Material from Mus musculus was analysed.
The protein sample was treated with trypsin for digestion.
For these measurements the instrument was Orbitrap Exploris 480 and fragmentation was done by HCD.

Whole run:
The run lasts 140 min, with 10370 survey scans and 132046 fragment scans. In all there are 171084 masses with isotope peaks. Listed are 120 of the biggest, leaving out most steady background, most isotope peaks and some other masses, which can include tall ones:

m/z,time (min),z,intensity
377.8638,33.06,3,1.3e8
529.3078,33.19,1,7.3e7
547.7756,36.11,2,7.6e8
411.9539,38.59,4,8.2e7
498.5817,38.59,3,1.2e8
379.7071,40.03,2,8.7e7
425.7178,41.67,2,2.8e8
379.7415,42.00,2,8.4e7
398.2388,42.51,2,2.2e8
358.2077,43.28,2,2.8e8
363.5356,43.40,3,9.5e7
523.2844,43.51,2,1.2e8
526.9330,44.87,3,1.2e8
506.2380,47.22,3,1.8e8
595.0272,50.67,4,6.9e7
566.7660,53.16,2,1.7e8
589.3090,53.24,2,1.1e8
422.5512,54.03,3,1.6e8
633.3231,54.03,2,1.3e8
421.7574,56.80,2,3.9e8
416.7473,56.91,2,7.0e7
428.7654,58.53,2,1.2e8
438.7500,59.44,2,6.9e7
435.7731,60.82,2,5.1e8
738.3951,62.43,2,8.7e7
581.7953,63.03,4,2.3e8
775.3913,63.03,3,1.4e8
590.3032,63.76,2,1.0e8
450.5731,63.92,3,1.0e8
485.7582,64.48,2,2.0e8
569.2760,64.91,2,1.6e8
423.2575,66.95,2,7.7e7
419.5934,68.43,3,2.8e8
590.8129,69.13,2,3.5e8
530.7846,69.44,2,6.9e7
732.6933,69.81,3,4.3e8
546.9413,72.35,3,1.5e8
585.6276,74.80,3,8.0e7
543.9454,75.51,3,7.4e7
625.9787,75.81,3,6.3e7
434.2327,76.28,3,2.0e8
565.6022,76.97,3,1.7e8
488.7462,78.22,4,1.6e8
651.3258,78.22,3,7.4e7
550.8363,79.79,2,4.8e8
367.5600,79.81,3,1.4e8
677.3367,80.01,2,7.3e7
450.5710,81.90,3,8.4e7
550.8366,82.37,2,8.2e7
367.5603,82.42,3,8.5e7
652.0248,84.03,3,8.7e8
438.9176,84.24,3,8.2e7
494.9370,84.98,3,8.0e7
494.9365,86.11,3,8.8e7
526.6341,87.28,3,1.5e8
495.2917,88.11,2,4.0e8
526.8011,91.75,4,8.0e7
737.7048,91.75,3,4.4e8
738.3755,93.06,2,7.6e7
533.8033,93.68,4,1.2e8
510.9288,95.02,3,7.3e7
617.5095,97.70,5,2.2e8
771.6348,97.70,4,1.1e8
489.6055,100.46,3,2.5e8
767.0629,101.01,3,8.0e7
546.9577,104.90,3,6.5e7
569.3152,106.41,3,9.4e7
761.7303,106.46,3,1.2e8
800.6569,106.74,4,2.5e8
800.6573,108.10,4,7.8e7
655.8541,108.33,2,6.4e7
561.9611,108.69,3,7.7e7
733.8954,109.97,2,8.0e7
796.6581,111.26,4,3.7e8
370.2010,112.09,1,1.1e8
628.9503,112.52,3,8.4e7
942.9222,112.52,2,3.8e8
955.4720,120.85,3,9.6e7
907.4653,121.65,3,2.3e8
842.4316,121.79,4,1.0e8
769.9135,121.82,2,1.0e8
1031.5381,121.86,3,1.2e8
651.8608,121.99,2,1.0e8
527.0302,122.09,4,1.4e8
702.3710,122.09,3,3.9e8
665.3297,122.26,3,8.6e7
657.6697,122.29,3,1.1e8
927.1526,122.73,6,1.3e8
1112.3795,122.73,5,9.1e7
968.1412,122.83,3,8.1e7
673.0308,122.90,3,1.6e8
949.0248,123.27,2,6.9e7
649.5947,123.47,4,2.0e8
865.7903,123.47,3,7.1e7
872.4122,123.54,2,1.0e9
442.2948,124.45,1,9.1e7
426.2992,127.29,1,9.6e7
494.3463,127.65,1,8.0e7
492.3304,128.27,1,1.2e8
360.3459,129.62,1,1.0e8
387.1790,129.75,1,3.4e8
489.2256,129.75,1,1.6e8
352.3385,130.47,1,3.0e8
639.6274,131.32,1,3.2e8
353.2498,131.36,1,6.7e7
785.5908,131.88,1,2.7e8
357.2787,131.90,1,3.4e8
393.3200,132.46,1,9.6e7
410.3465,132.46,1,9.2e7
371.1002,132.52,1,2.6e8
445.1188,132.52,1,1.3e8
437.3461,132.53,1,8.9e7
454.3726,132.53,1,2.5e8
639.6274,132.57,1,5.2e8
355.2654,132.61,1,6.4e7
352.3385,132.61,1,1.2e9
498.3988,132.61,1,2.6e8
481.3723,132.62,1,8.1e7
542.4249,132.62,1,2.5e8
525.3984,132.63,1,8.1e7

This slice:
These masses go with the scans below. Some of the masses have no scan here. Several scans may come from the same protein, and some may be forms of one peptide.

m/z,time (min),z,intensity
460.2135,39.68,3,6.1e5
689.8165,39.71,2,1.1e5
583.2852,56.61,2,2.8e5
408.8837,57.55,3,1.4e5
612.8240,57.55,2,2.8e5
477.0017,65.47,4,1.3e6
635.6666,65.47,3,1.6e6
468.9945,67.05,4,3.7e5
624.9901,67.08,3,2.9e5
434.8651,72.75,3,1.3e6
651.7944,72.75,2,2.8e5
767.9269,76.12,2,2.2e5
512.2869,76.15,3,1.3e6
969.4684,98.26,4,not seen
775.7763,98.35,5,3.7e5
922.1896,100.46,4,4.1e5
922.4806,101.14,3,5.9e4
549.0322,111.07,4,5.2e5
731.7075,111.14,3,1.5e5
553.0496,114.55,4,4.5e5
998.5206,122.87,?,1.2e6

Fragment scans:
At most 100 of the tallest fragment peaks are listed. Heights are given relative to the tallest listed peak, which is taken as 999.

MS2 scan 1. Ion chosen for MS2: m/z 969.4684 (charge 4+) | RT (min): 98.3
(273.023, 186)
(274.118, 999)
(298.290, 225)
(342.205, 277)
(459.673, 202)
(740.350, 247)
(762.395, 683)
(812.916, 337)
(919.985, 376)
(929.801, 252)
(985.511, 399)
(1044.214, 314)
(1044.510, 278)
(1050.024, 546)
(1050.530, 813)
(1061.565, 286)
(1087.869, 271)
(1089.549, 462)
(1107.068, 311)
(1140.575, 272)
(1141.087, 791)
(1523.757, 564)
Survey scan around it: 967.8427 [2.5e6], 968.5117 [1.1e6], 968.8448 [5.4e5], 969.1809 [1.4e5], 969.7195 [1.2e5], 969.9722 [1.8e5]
Fragment matches:
- 985.51: y8
- 1523.76: y13
- 762.40: y13 2+
- 812.92: y14 2+
- 1050.02: y18 2+
- 274.12: b2
- 1050.53: y18 2+ M+1
Rank 1: SWVNQMESQTGEASKLPYDVTPEQALSHEEVKTR - 0.60

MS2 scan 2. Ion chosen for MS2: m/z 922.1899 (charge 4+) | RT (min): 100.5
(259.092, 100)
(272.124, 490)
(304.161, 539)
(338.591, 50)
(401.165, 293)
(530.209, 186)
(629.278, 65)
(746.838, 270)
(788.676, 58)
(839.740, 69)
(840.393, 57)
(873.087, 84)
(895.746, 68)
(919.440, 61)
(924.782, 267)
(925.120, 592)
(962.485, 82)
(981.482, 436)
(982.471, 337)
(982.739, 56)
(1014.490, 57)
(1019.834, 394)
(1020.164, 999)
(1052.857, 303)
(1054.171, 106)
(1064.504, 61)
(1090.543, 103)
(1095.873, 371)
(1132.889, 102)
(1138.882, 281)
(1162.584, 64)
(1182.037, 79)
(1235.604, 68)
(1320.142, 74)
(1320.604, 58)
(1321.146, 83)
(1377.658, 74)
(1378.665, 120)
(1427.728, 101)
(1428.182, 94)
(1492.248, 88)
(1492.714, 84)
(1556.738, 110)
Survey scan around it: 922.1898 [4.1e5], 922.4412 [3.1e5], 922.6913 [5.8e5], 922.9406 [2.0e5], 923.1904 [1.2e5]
Fragment matches:
- 304.16: y2
- 746.84: y12 2+
- 982.47: y17 2+
- 839.74: y21 3+
- 924.78: y24 3+
- 962.49: y25 3+
- 981.48: y26 3+
- 1019.83: y27 3+
- 1052.86: y28 3+
- 1095.87: y29 3+
- 1138.88: y30 3+
- 272.12: b3
- 401.17: b4
- 530.21: b5
- 629.28: b6
- 1377.66: y24-H2O 2+
- 259.09: int(EE)
- 925.12: y24 3+ M+1
- 1020.16: y27 3+ M+1
Rank 1: [Acetyl]-SAAEEVDGLGVVRPHYGSVLDNERLTAEEMDER - 0.90

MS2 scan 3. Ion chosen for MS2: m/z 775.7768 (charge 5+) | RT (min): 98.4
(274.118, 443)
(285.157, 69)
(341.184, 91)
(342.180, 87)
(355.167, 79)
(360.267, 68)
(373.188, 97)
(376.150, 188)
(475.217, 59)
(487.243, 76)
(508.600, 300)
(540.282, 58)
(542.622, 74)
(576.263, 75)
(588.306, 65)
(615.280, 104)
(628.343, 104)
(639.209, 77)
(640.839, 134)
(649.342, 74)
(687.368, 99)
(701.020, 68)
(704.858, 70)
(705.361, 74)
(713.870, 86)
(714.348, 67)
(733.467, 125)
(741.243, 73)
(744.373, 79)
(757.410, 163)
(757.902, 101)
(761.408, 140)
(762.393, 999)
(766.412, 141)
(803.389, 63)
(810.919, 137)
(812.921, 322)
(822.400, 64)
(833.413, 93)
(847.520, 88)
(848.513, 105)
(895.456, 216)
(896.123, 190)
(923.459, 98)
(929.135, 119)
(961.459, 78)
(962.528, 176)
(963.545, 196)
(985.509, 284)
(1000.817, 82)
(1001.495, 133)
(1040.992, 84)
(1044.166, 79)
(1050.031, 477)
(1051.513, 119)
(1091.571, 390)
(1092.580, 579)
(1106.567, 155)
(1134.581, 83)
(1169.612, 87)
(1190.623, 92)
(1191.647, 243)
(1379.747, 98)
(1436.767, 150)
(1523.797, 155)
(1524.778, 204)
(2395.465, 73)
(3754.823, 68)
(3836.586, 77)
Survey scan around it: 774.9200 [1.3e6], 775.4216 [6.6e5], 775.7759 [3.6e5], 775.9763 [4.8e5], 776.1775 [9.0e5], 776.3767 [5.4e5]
Fragment matches:
- 761.41: y6
- 985.51: y8
- 1169.61: y10
- 649.34: y11 2+
- 713.87: y12 2+
- 1523.80: y13
- 762.39: y13 2+
- 508.60: y13 3+
- 812.92: y14 2+
- 1001.50: y17 2+
- 1050.03: y18 2+
- 1106.57: y19 2+
- 895.46: y24 3+
- 929.14: y25 3+
- 1000.82: y27 3+
- 274.12: b2
- 373.19: b3
- 615.28: b5
- 640.84: y11-NH3 2+
- 704.86: y12-H2O 2+
- 705.36: y12-NH3 2+
- 376.15: int(PYD)
- 475.22: int(PYDV)
- 576.26: int(PYDVT)
Rank 1: SWVNQMESQTGEASKLPYDVTPEQALSHEEVKTR - 0.90

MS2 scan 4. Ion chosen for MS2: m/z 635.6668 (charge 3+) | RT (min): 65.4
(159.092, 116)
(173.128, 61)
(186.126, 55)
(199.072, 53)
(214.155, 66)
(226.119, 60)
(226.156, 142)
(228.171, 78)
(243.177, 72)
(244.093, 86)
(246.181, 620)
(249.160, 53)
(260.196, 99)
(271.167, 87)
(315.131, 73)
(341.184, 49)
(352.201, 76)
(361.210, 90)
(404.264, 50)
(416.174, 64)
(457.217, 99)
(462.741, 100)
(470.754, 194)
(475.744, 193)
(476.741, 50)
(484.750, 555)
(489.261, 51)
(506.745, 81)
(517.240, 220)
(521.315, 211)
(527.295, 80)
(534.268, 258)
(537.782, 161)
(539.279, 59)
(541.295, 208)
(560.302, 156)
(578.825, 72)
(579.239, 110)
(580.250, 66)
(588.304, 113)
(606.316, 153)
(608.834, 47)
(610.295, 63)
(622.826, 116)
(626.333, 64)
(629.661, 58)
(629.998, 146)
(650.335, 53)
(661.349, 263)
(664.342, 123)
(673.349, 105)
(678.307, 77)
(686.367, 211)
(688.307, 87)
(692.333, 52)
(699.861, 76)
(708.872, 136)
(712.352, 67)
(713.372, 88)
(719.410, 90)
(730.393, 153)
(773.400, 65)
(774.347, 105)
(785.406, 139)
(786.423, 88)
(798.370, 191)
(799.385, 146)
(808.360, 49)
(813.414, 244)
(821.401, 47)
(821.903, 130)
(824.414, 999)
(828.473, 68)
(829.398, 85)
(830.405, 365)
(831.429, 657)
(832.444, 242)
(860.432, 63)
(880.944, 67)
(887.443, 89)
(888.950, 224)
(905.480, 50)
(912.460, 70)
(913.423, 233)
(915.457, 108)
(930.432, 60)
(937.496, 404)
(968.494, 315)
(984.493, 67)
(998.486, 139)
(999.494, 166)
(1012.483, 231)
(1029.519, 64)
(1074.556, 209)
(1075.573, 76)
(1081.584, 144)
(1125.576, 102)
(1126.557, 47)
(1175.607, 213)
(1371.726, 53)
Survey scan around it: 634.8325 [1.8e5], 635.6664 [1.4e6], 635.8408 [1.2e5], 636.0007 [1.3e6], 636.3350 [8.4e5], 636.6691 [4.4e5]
Fragment matches:
- 246.18: y2
- 361.21: y3
- 489.26: y4
- 560.30: y5
- 661.35: y6
- 824.41: y7
- 937.50: y8
- 1074.56: y9
- 537.78: y9 2+
- 1175.61: y10
- 588.30: y10 2+
- 1371.73: y12
- 686.37: y12 2+
- 860.43: y15 2+
- 888.95: y16 2+
- 186.13: b2
- 534.27: b5
- 730.39: b7
- 831.43: b8
- 968.49: b9
- 484.75: b9 2+
- 1081.58: b10
- 541.30: b10 2+
- 622.83: b11 2+
- 673.35: b12 2+
- 708.87: b13 2+
- 830.41: b15 2+
- 228.17: y2-H2O
- 517.24: b5-NH3
- 713.37: b7-NH3
- 813.41: b8-H2O
- 475.74: b9-H2O 2+
- 664.34: b12-H2O 2+
- 699.86: b13-H2O 2+
- 821.40: b15-H2O 2+
- 821.90: b15-NH3 2+
- 629.66: precursor-H2O 3+
- 630.00: precursor-NH3 3+
- 244.09: int(QD)
- 315.13: int(AQD)
- 352.20: int(THI)
- 416.17: int(TAQD)
Rank 1: KGSFNPVTHIYTAQDVK - 0.99

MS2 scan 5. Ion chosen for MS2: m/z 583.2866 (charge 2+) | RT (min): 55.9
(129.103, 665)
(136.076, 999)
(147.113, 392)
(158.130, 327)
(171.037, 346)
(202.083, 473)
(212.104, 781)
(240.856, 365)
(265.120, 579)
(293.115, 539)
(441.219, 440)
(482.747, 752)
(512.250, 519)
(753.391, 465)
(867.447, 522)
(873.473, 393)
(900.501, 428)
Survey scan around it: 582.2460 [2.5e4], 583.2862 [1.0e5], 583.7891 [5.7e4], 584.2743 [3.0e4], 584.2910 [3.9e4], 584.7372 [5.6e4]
Fragment matches:
- 147.11: y1
- 441.22: y3
- 512.25: y4
- 753.39: y6
- 867.45: y7
- 482.75: y8 2+
- 202.08: b2
- 129.10: y1-H2O
Rank 1: SNPNIQAFM[Oxidation]K - 0.99

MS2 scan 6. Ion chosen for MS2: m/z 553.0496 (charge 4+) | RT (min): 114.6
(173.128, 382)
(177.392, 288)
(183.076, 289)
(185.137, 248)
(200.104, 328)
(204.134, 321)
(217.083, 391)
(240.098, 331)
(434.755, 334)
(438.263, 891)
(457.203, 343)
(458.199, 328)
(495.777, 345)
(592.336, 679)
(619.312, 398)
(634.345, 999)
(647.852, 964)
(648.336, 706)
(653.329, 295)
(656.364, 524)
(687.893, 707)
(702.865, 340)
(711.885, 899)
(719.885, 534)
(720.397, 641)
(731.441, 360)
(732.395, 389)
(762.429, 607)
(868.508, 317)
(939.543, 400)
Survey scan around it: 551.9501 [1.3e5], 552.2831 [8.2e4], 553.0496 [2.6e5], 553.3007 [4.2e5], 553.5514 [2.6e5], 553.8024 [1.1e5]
Fragment matches:
- 731.44: y6
- 868.51: y7
- 434.76: y7 2+
- 939.54: y8
- 592.34: y10 2+
- 656.36: y11 2+
- 720.40: y12 2+
- 200.10: b2
- 457.20: b4
- 647.85: y11-NH3 2+
- 711.89: y12-NH3 2+
- 183.08: b2-NH3
- 653.33: b6-H2O
Rank 1: AQQEITVQQLMAHLDSIRK - 0.90

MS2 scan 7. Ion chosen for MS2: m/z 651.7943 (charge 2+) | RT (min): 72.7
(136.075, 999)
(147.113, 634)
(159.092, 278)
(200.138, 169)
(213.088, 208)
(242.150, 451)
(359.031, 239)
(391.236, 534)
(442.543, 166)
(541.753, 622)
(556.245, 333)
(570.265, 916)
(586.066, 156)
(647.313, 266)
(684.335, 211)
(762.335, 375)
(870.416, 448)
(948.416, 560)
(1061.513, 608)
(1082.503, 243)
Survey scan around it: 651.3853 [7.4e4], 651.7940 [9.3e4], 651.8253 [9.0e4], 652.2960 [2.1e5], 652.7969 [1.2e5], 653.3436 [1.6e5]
Fragment matches:
- 147.11: y1
- 556.25: y4
- 684.34: y5
- 870.42: y6
- 1082.50: y8
- 541.75: y8 2+
- 570.27: y9 2+
- 213.09: int(PD)
- 136.08: Imm-Y
- 159.09: Imm-W
Rank 1: YGPDWKDMYK - 0.99

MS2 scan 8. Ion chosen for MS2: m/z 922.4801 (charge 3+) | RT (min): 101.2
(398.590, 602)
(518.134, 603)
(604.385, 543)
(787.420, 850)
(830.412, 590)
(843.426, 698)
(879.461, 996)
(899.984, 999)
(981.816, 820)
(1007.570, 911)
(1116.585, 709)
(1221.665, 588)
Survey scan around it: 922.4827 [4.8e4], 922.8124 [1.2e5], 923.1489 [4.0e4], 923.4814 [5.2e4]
Against scan 4, this peptide measures about 860.44 Da heavier. The peaks in common include that scan's b15 2+. Shifted by that mass, divided by the ion's charge: that scan's y3 to 1221.67 (y10 here), y12 2+ to 1116.59 (y19 2+ here).
Fragment matches:
- 879.46: y7
- 1007.57: y8
- 1221.67: y10
- 1116.59: y19 2+
- 830.41: b15 2+
Rank 1: KGSFNPVTHIYTAQDVKEVIEYAR - 0.60

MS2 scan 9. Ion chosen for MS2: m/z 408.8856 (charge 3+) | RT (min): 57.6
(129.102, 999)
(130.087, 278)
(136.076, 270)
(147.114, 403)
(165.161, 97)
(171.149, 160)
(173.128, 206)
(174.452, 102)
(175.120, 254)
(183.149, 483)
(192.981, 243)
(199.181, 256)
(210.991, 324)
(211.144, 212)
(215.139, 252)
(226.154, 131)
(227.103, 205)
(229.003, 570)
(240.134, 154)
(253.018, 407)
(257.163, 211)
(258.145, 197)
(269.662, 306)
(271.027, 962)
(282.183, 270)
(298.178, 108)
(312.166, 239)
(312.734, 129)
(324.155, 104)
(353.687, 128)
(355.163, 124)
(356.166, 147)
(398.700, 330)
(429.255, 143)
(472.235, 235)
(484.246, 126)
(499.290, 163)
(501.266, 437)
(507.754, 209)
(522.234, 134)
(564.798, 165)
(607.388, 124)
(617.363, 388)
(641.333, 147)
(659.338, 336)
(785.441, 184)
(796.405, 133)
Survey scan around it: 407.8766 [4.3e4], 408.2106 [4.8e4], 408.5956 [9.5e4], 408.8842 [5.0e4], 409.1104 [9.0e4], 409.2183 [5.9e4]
Fragment matches:
- 147.11: y1
- 501.27: y4
- 659.34: y6
- 796.41: y7
- 398.70: y7 2+
- 472.24: y8 2+
- 507.75: y9 2+
- 211.14: b2
- 282.18: b3
- 429.26: b4
- 312.17: b6 2+
- 129.10: y1-H2O
- 130.09: y1-NH3
- 257.16: y2-H2O
- 258.15: y2-NH3
- 484.25: y4-NH3
- 641.33: y6-H2O
- 353.69: b7-H2O 2+
- 183.15: a2
- 355.16: int(PEQ)
Rank 1: PLAFHGTPEQK - 0.99

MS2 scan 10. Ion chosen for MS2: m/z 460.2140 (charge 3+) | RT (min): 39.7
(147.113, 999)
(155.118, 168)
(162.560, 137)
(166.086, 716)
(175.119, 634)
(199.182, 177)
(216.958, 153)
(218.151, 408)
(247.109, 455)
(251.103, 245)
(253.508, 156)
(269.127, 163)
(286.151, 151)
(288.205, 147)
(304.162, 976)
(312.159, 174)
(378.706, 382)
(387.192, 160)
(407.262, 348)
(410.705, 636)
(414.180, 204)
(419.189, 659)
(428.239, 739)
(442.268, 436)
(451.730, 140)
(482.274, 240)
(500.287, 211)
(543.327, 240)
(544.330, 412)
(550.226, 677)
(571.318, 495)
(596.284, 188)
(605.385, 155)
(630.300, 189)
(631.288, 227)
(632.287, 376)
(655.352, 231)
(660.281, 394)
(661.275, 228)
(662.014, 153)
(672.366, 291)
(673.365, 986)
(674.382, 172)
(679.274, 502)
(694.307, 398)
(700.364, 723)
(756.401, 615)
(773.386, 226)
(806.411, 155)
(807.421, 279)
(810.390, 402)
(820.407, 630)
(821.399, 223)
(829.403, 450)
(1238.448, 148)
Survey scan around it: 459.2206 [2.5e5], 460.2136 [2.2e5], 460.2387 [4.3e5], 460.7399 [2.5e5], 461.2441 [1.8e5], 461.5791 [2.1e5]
Fragment matches:
- 175.12: y1
- 304.16: y2
- 419.19: y3
- 550.23: y4
- 679.27: y5
- 286.15: b2
- 500.29: b4
- 571.32: b5
- 700.36: b6
- 829.40: b7
- 269.13: b2-NH3
- 482.27: b4-H2O
- 543.33: a5
- 672.37: a6
Rank 1: ERLTAEEMDER - 0.99

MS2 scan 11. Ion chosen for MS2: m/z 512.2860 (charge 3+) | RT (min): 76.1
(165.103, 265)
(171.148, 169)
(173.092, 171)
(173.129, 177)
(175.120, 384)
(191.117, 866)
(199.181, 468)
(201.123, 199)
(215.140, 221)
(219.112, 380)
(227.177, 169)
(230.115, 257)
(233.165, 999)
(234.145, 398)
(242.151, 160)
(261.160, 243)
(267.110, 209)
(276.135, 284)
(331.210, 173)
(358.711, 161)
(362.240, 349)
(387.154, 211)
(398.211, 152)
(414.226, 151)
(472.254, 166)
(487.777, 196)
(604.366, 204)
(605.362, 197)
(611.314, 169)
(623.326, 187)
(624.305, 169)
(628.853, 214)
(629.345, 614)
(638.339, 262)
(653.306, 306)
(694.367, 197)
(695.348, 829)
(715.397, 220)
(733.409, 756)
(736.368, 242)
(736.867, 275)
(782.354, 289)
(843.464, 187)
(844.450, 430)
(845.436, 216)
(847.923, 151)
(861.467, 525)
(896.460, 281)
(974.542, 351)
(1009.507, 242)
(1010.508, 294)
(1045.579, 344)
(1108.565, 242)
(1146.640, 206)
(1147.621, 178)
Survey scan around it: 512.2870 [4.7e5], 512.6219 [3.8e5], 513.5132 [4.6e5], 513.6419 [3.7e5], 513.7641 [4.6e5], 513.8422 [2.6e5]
Fragment matches:
- 234.15: y2
- 362.24: y3
- 604.37: y5
- 733.41: y6
- 861.47: y7
- 974.54: y8
- 487.78: y8 2+
- 1045.58: y9
- 1146.64: y10
- 261.16: b2
- 715.40: y6-H2O
- 843.46: y7-H2O
- 844.45: y7-NH3
- 628.85: y11-H2O 2+
- 629.35: y11-NH3 2+
- 472.25: b4-H2O
- 233.17: a2
- 387.15: int(QEE)
Rank 1: LFQTALQEEIKSK - 0.99

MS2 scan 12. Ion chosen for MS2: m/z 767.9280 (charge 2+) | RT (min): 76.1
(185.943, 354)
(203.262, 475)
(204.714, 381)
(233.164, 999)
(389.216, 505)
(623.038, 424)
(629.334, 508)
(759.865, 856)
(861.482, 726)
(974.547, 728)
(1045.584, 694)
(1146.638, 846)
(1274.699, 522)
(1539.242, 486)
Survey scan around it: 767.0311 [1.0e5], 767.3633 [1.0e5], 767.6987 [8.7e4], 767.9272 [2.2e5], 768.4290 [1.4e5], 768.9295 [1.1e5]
Same neutral mass as scan 11, in a different charge state and at about the same time. Recurring here: scan 11's y7, y8, y9 and y10.
Fragment matches:
- 861.48: y7
- 974.55: y8
- 1045.58: y9
- 1146.64: y10
- 1274.70: y11
- 389.22: b3
- 629.33: y11-NH3 2+
- 233.16: a2
Rank 1: LFQTALQEEIKSK - 0.90

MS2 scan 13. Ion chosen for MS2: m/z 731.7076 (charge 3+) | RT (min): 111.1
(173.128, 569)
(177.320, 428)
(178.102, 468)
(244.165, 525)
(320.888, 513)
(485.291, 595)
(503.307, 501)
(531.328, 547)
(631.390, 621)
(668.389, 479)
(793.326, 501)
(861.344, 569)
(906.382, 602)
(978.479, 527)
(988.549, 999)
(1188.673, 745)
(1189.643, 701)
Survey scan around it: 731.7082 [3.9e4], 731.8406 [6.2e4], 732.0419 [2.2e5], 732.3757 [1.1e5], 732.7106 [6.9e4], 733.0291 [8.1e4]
Fragment matches:
- 503.31: y4
- 631.39: y5
- 988.55: y8
- 1188.67: y10
- 906.38: b8
- 485.29: y4-H2O
Rank 1: IDDDKDGFVTVDELKGWIK - 0.90

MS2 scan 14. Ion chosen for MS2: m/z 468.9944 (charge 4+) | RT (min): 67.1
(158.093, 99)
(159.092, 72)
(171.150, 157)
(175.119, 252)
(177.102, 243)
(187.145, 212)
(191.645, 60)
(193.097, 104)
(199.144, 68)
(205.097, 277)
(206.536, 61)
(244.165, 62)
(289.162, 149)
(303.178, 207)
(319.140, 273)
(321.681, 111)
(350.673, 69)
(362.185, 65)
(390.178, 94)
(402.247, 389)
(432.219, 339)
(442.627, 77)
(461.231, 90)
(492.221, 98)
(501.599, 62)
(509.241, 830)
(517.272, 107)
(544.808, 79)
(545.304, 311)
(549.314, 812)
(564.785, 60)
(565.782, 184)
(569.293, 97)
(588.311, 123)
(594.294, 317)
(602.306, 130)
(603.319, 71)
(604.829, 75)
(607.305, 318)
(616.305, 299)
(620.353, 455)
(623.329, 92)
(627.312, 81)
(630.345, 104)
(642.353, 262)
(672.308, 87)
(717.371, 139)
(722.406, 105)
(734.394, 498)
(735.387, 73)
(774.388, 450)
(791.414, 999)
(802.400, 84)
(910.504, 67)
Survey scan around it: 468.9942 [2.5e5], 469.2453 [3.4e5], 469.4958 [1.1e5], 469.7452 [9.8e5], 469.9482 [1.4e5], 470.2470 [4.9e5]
Fragment matches:
- 175.12: y1
- 303.18: y2
- 432.22: y3
- 545.30: y4
- 642.35: y5
- 321.68: y5 2+
- 509.24: b8 2+
- 565.78: b9 2+
- 616.31: b10 2+
- 158.09: y1-NH3
- 607.31: b10-H2O 2+
Rank 1: DYDRRPVDITPLEQR - 0.99

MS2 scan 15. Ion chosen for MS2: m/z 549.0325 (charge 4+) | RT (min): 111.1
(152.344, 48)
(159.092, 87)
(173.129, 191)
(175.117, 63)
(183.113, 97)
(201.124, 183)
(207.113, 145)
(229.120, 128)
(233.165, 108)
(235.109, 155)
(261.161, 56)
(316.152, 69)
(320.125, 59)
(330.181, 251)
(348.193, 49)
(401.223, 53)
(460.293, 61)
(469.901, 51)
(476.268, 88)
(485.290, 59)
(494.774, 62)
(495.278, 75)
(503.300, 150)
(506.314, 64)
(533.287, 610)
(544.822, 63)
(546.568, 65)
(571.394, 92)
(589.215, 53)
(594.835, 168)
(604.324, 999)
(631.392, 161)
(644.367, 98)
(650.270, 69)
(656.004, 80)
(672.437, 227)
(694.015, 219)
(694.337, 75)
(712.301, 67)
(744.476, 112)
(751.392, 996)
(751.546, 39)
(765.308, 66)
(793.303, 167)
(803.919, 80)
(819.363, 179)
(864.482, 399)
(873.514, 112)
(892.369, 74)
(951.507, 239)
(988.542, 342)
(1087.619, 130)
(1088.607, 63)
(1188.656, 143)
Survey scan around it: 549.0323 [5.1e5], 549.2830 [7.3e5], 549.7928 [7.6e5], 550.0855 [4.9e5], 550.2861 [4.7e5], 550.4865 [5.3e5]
The same neutral mass as scan 13, at another charge and at about the same time. Shared peaks include that scan's y4, y5, y8 and y10.
Fragment matches:
- 503.30: y4
- 631.39: y5
- 744.48: y6
- 873.51: y7
- 988.54: y8
- 494.77: y8 2+
- 330.18: y8 3+
- 1087.62: y9
- 1188.66: y10
- 594.84: y10 2+
- 644.37: y11 2+
- 803.92: y14 2+
- 694.02: y18 3+
- 229.12: b2
- 485.29: y4-H2O
- 201.12: a2
- 316.15: a3
- 320.13: int(DGF)
- 159.09: Imm-W
- 495.28: y8 2+ M+1
Rank 1: IDDDKDGFVTVDELKGWIK - 0.99
Further peaks fit a co-eluting peptide: FSLFAGGMLR (2+), giving y1 175.12, b2 235.11, b3 348.19, y4 476.27, y5 533.29, y6 604.32, y7 751.39, y9 951.51

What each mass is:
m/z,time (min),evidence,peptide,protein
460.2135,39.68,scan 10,ERLTAEEMDER,Iqgap1
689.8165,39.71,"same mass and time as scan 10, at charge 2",ERLTAEEMDER,Iqgap1
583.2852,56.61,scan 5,SNPNIQAFM[Oxidation]K,Hexa
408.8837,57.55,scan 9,PLAFHGTPEQK,Hexa
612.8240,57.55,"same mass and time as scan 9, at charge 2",PLAFHGTPEQK,Hexa
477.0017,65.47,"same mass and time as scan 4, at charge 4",KGSFNPVTHIYTAQDVK,Hexa
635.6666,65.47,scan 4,KGSFNPVTHIYTAQDVK,Hexa
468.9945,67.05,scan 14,DYDRRPVDITPLEQR,Ccdc90b
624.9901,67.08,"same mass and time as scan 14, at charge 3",DYDRRPVDITPLEQR,Ccdc90b
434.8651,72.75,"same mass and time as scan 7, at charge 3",YGPDWKDMYK,Hexa
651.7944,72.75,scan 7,YGPDWKDMYK,Hexa
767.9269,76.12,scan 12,LFQTALQEEIKSK,Iqgap1
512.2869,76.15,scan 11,LFQTALQEEIKSK,Iqgap1
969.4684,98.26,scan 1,SWVNQMESQTGEASKLPYDVTPEQALSHEEVKTR (uncertain),"Iqgap1, if the peptide is right"
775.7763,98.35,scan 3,SWVNQMESQTGEASKLPYDVTPEQALSHEEVKTR,Iqgap1
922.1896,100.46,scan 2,[Acetyl]-SAAEEVDGLGVVRPHYGSVLDNERLTAEEMDER,Iqgap1
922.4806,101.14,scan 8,KGSFNPVTHIYTAQDVKEVIEYAR (uncertain),"Hexa, if the peptide is right"
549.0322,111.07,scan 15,IDDDKDGFVTVDELKGWIK,Calu
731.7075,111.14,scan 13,IDDDKDGFVTVDELKGWIK,Calu
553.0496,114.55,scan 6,AQQEITVQQLMAHLDSIRK,Ccdc90b
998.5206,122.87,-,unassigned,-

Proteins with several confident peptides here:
- Scans 2, 3, 10, 11 and 12: 4 peptides of Ras GTPase-activating-like protein IQGAP1 (Iqgap1, Q9JKF1). These scans cover residues 2-34, 1025-1037 and 1097-1130 of its 1657 residues. Scan 1 may belong here too.
- Scans 4, 5, 7 and 9: 4 peptides of Beta-hexosaminidase subunit alpha (Hexa, P29416). These scans cover residues 224-240, 331-340, 426-435 and 438-448 of its 528 residues. Scan 8 may belong here too.
- Scans 6 and 14: 2 peptides of Coiled-coil domain-containing protein 90B, mitochondrial (Ccdc90b, Q8C3X2). These scans cover residues 43-57 and 106-124 of its 256 residues.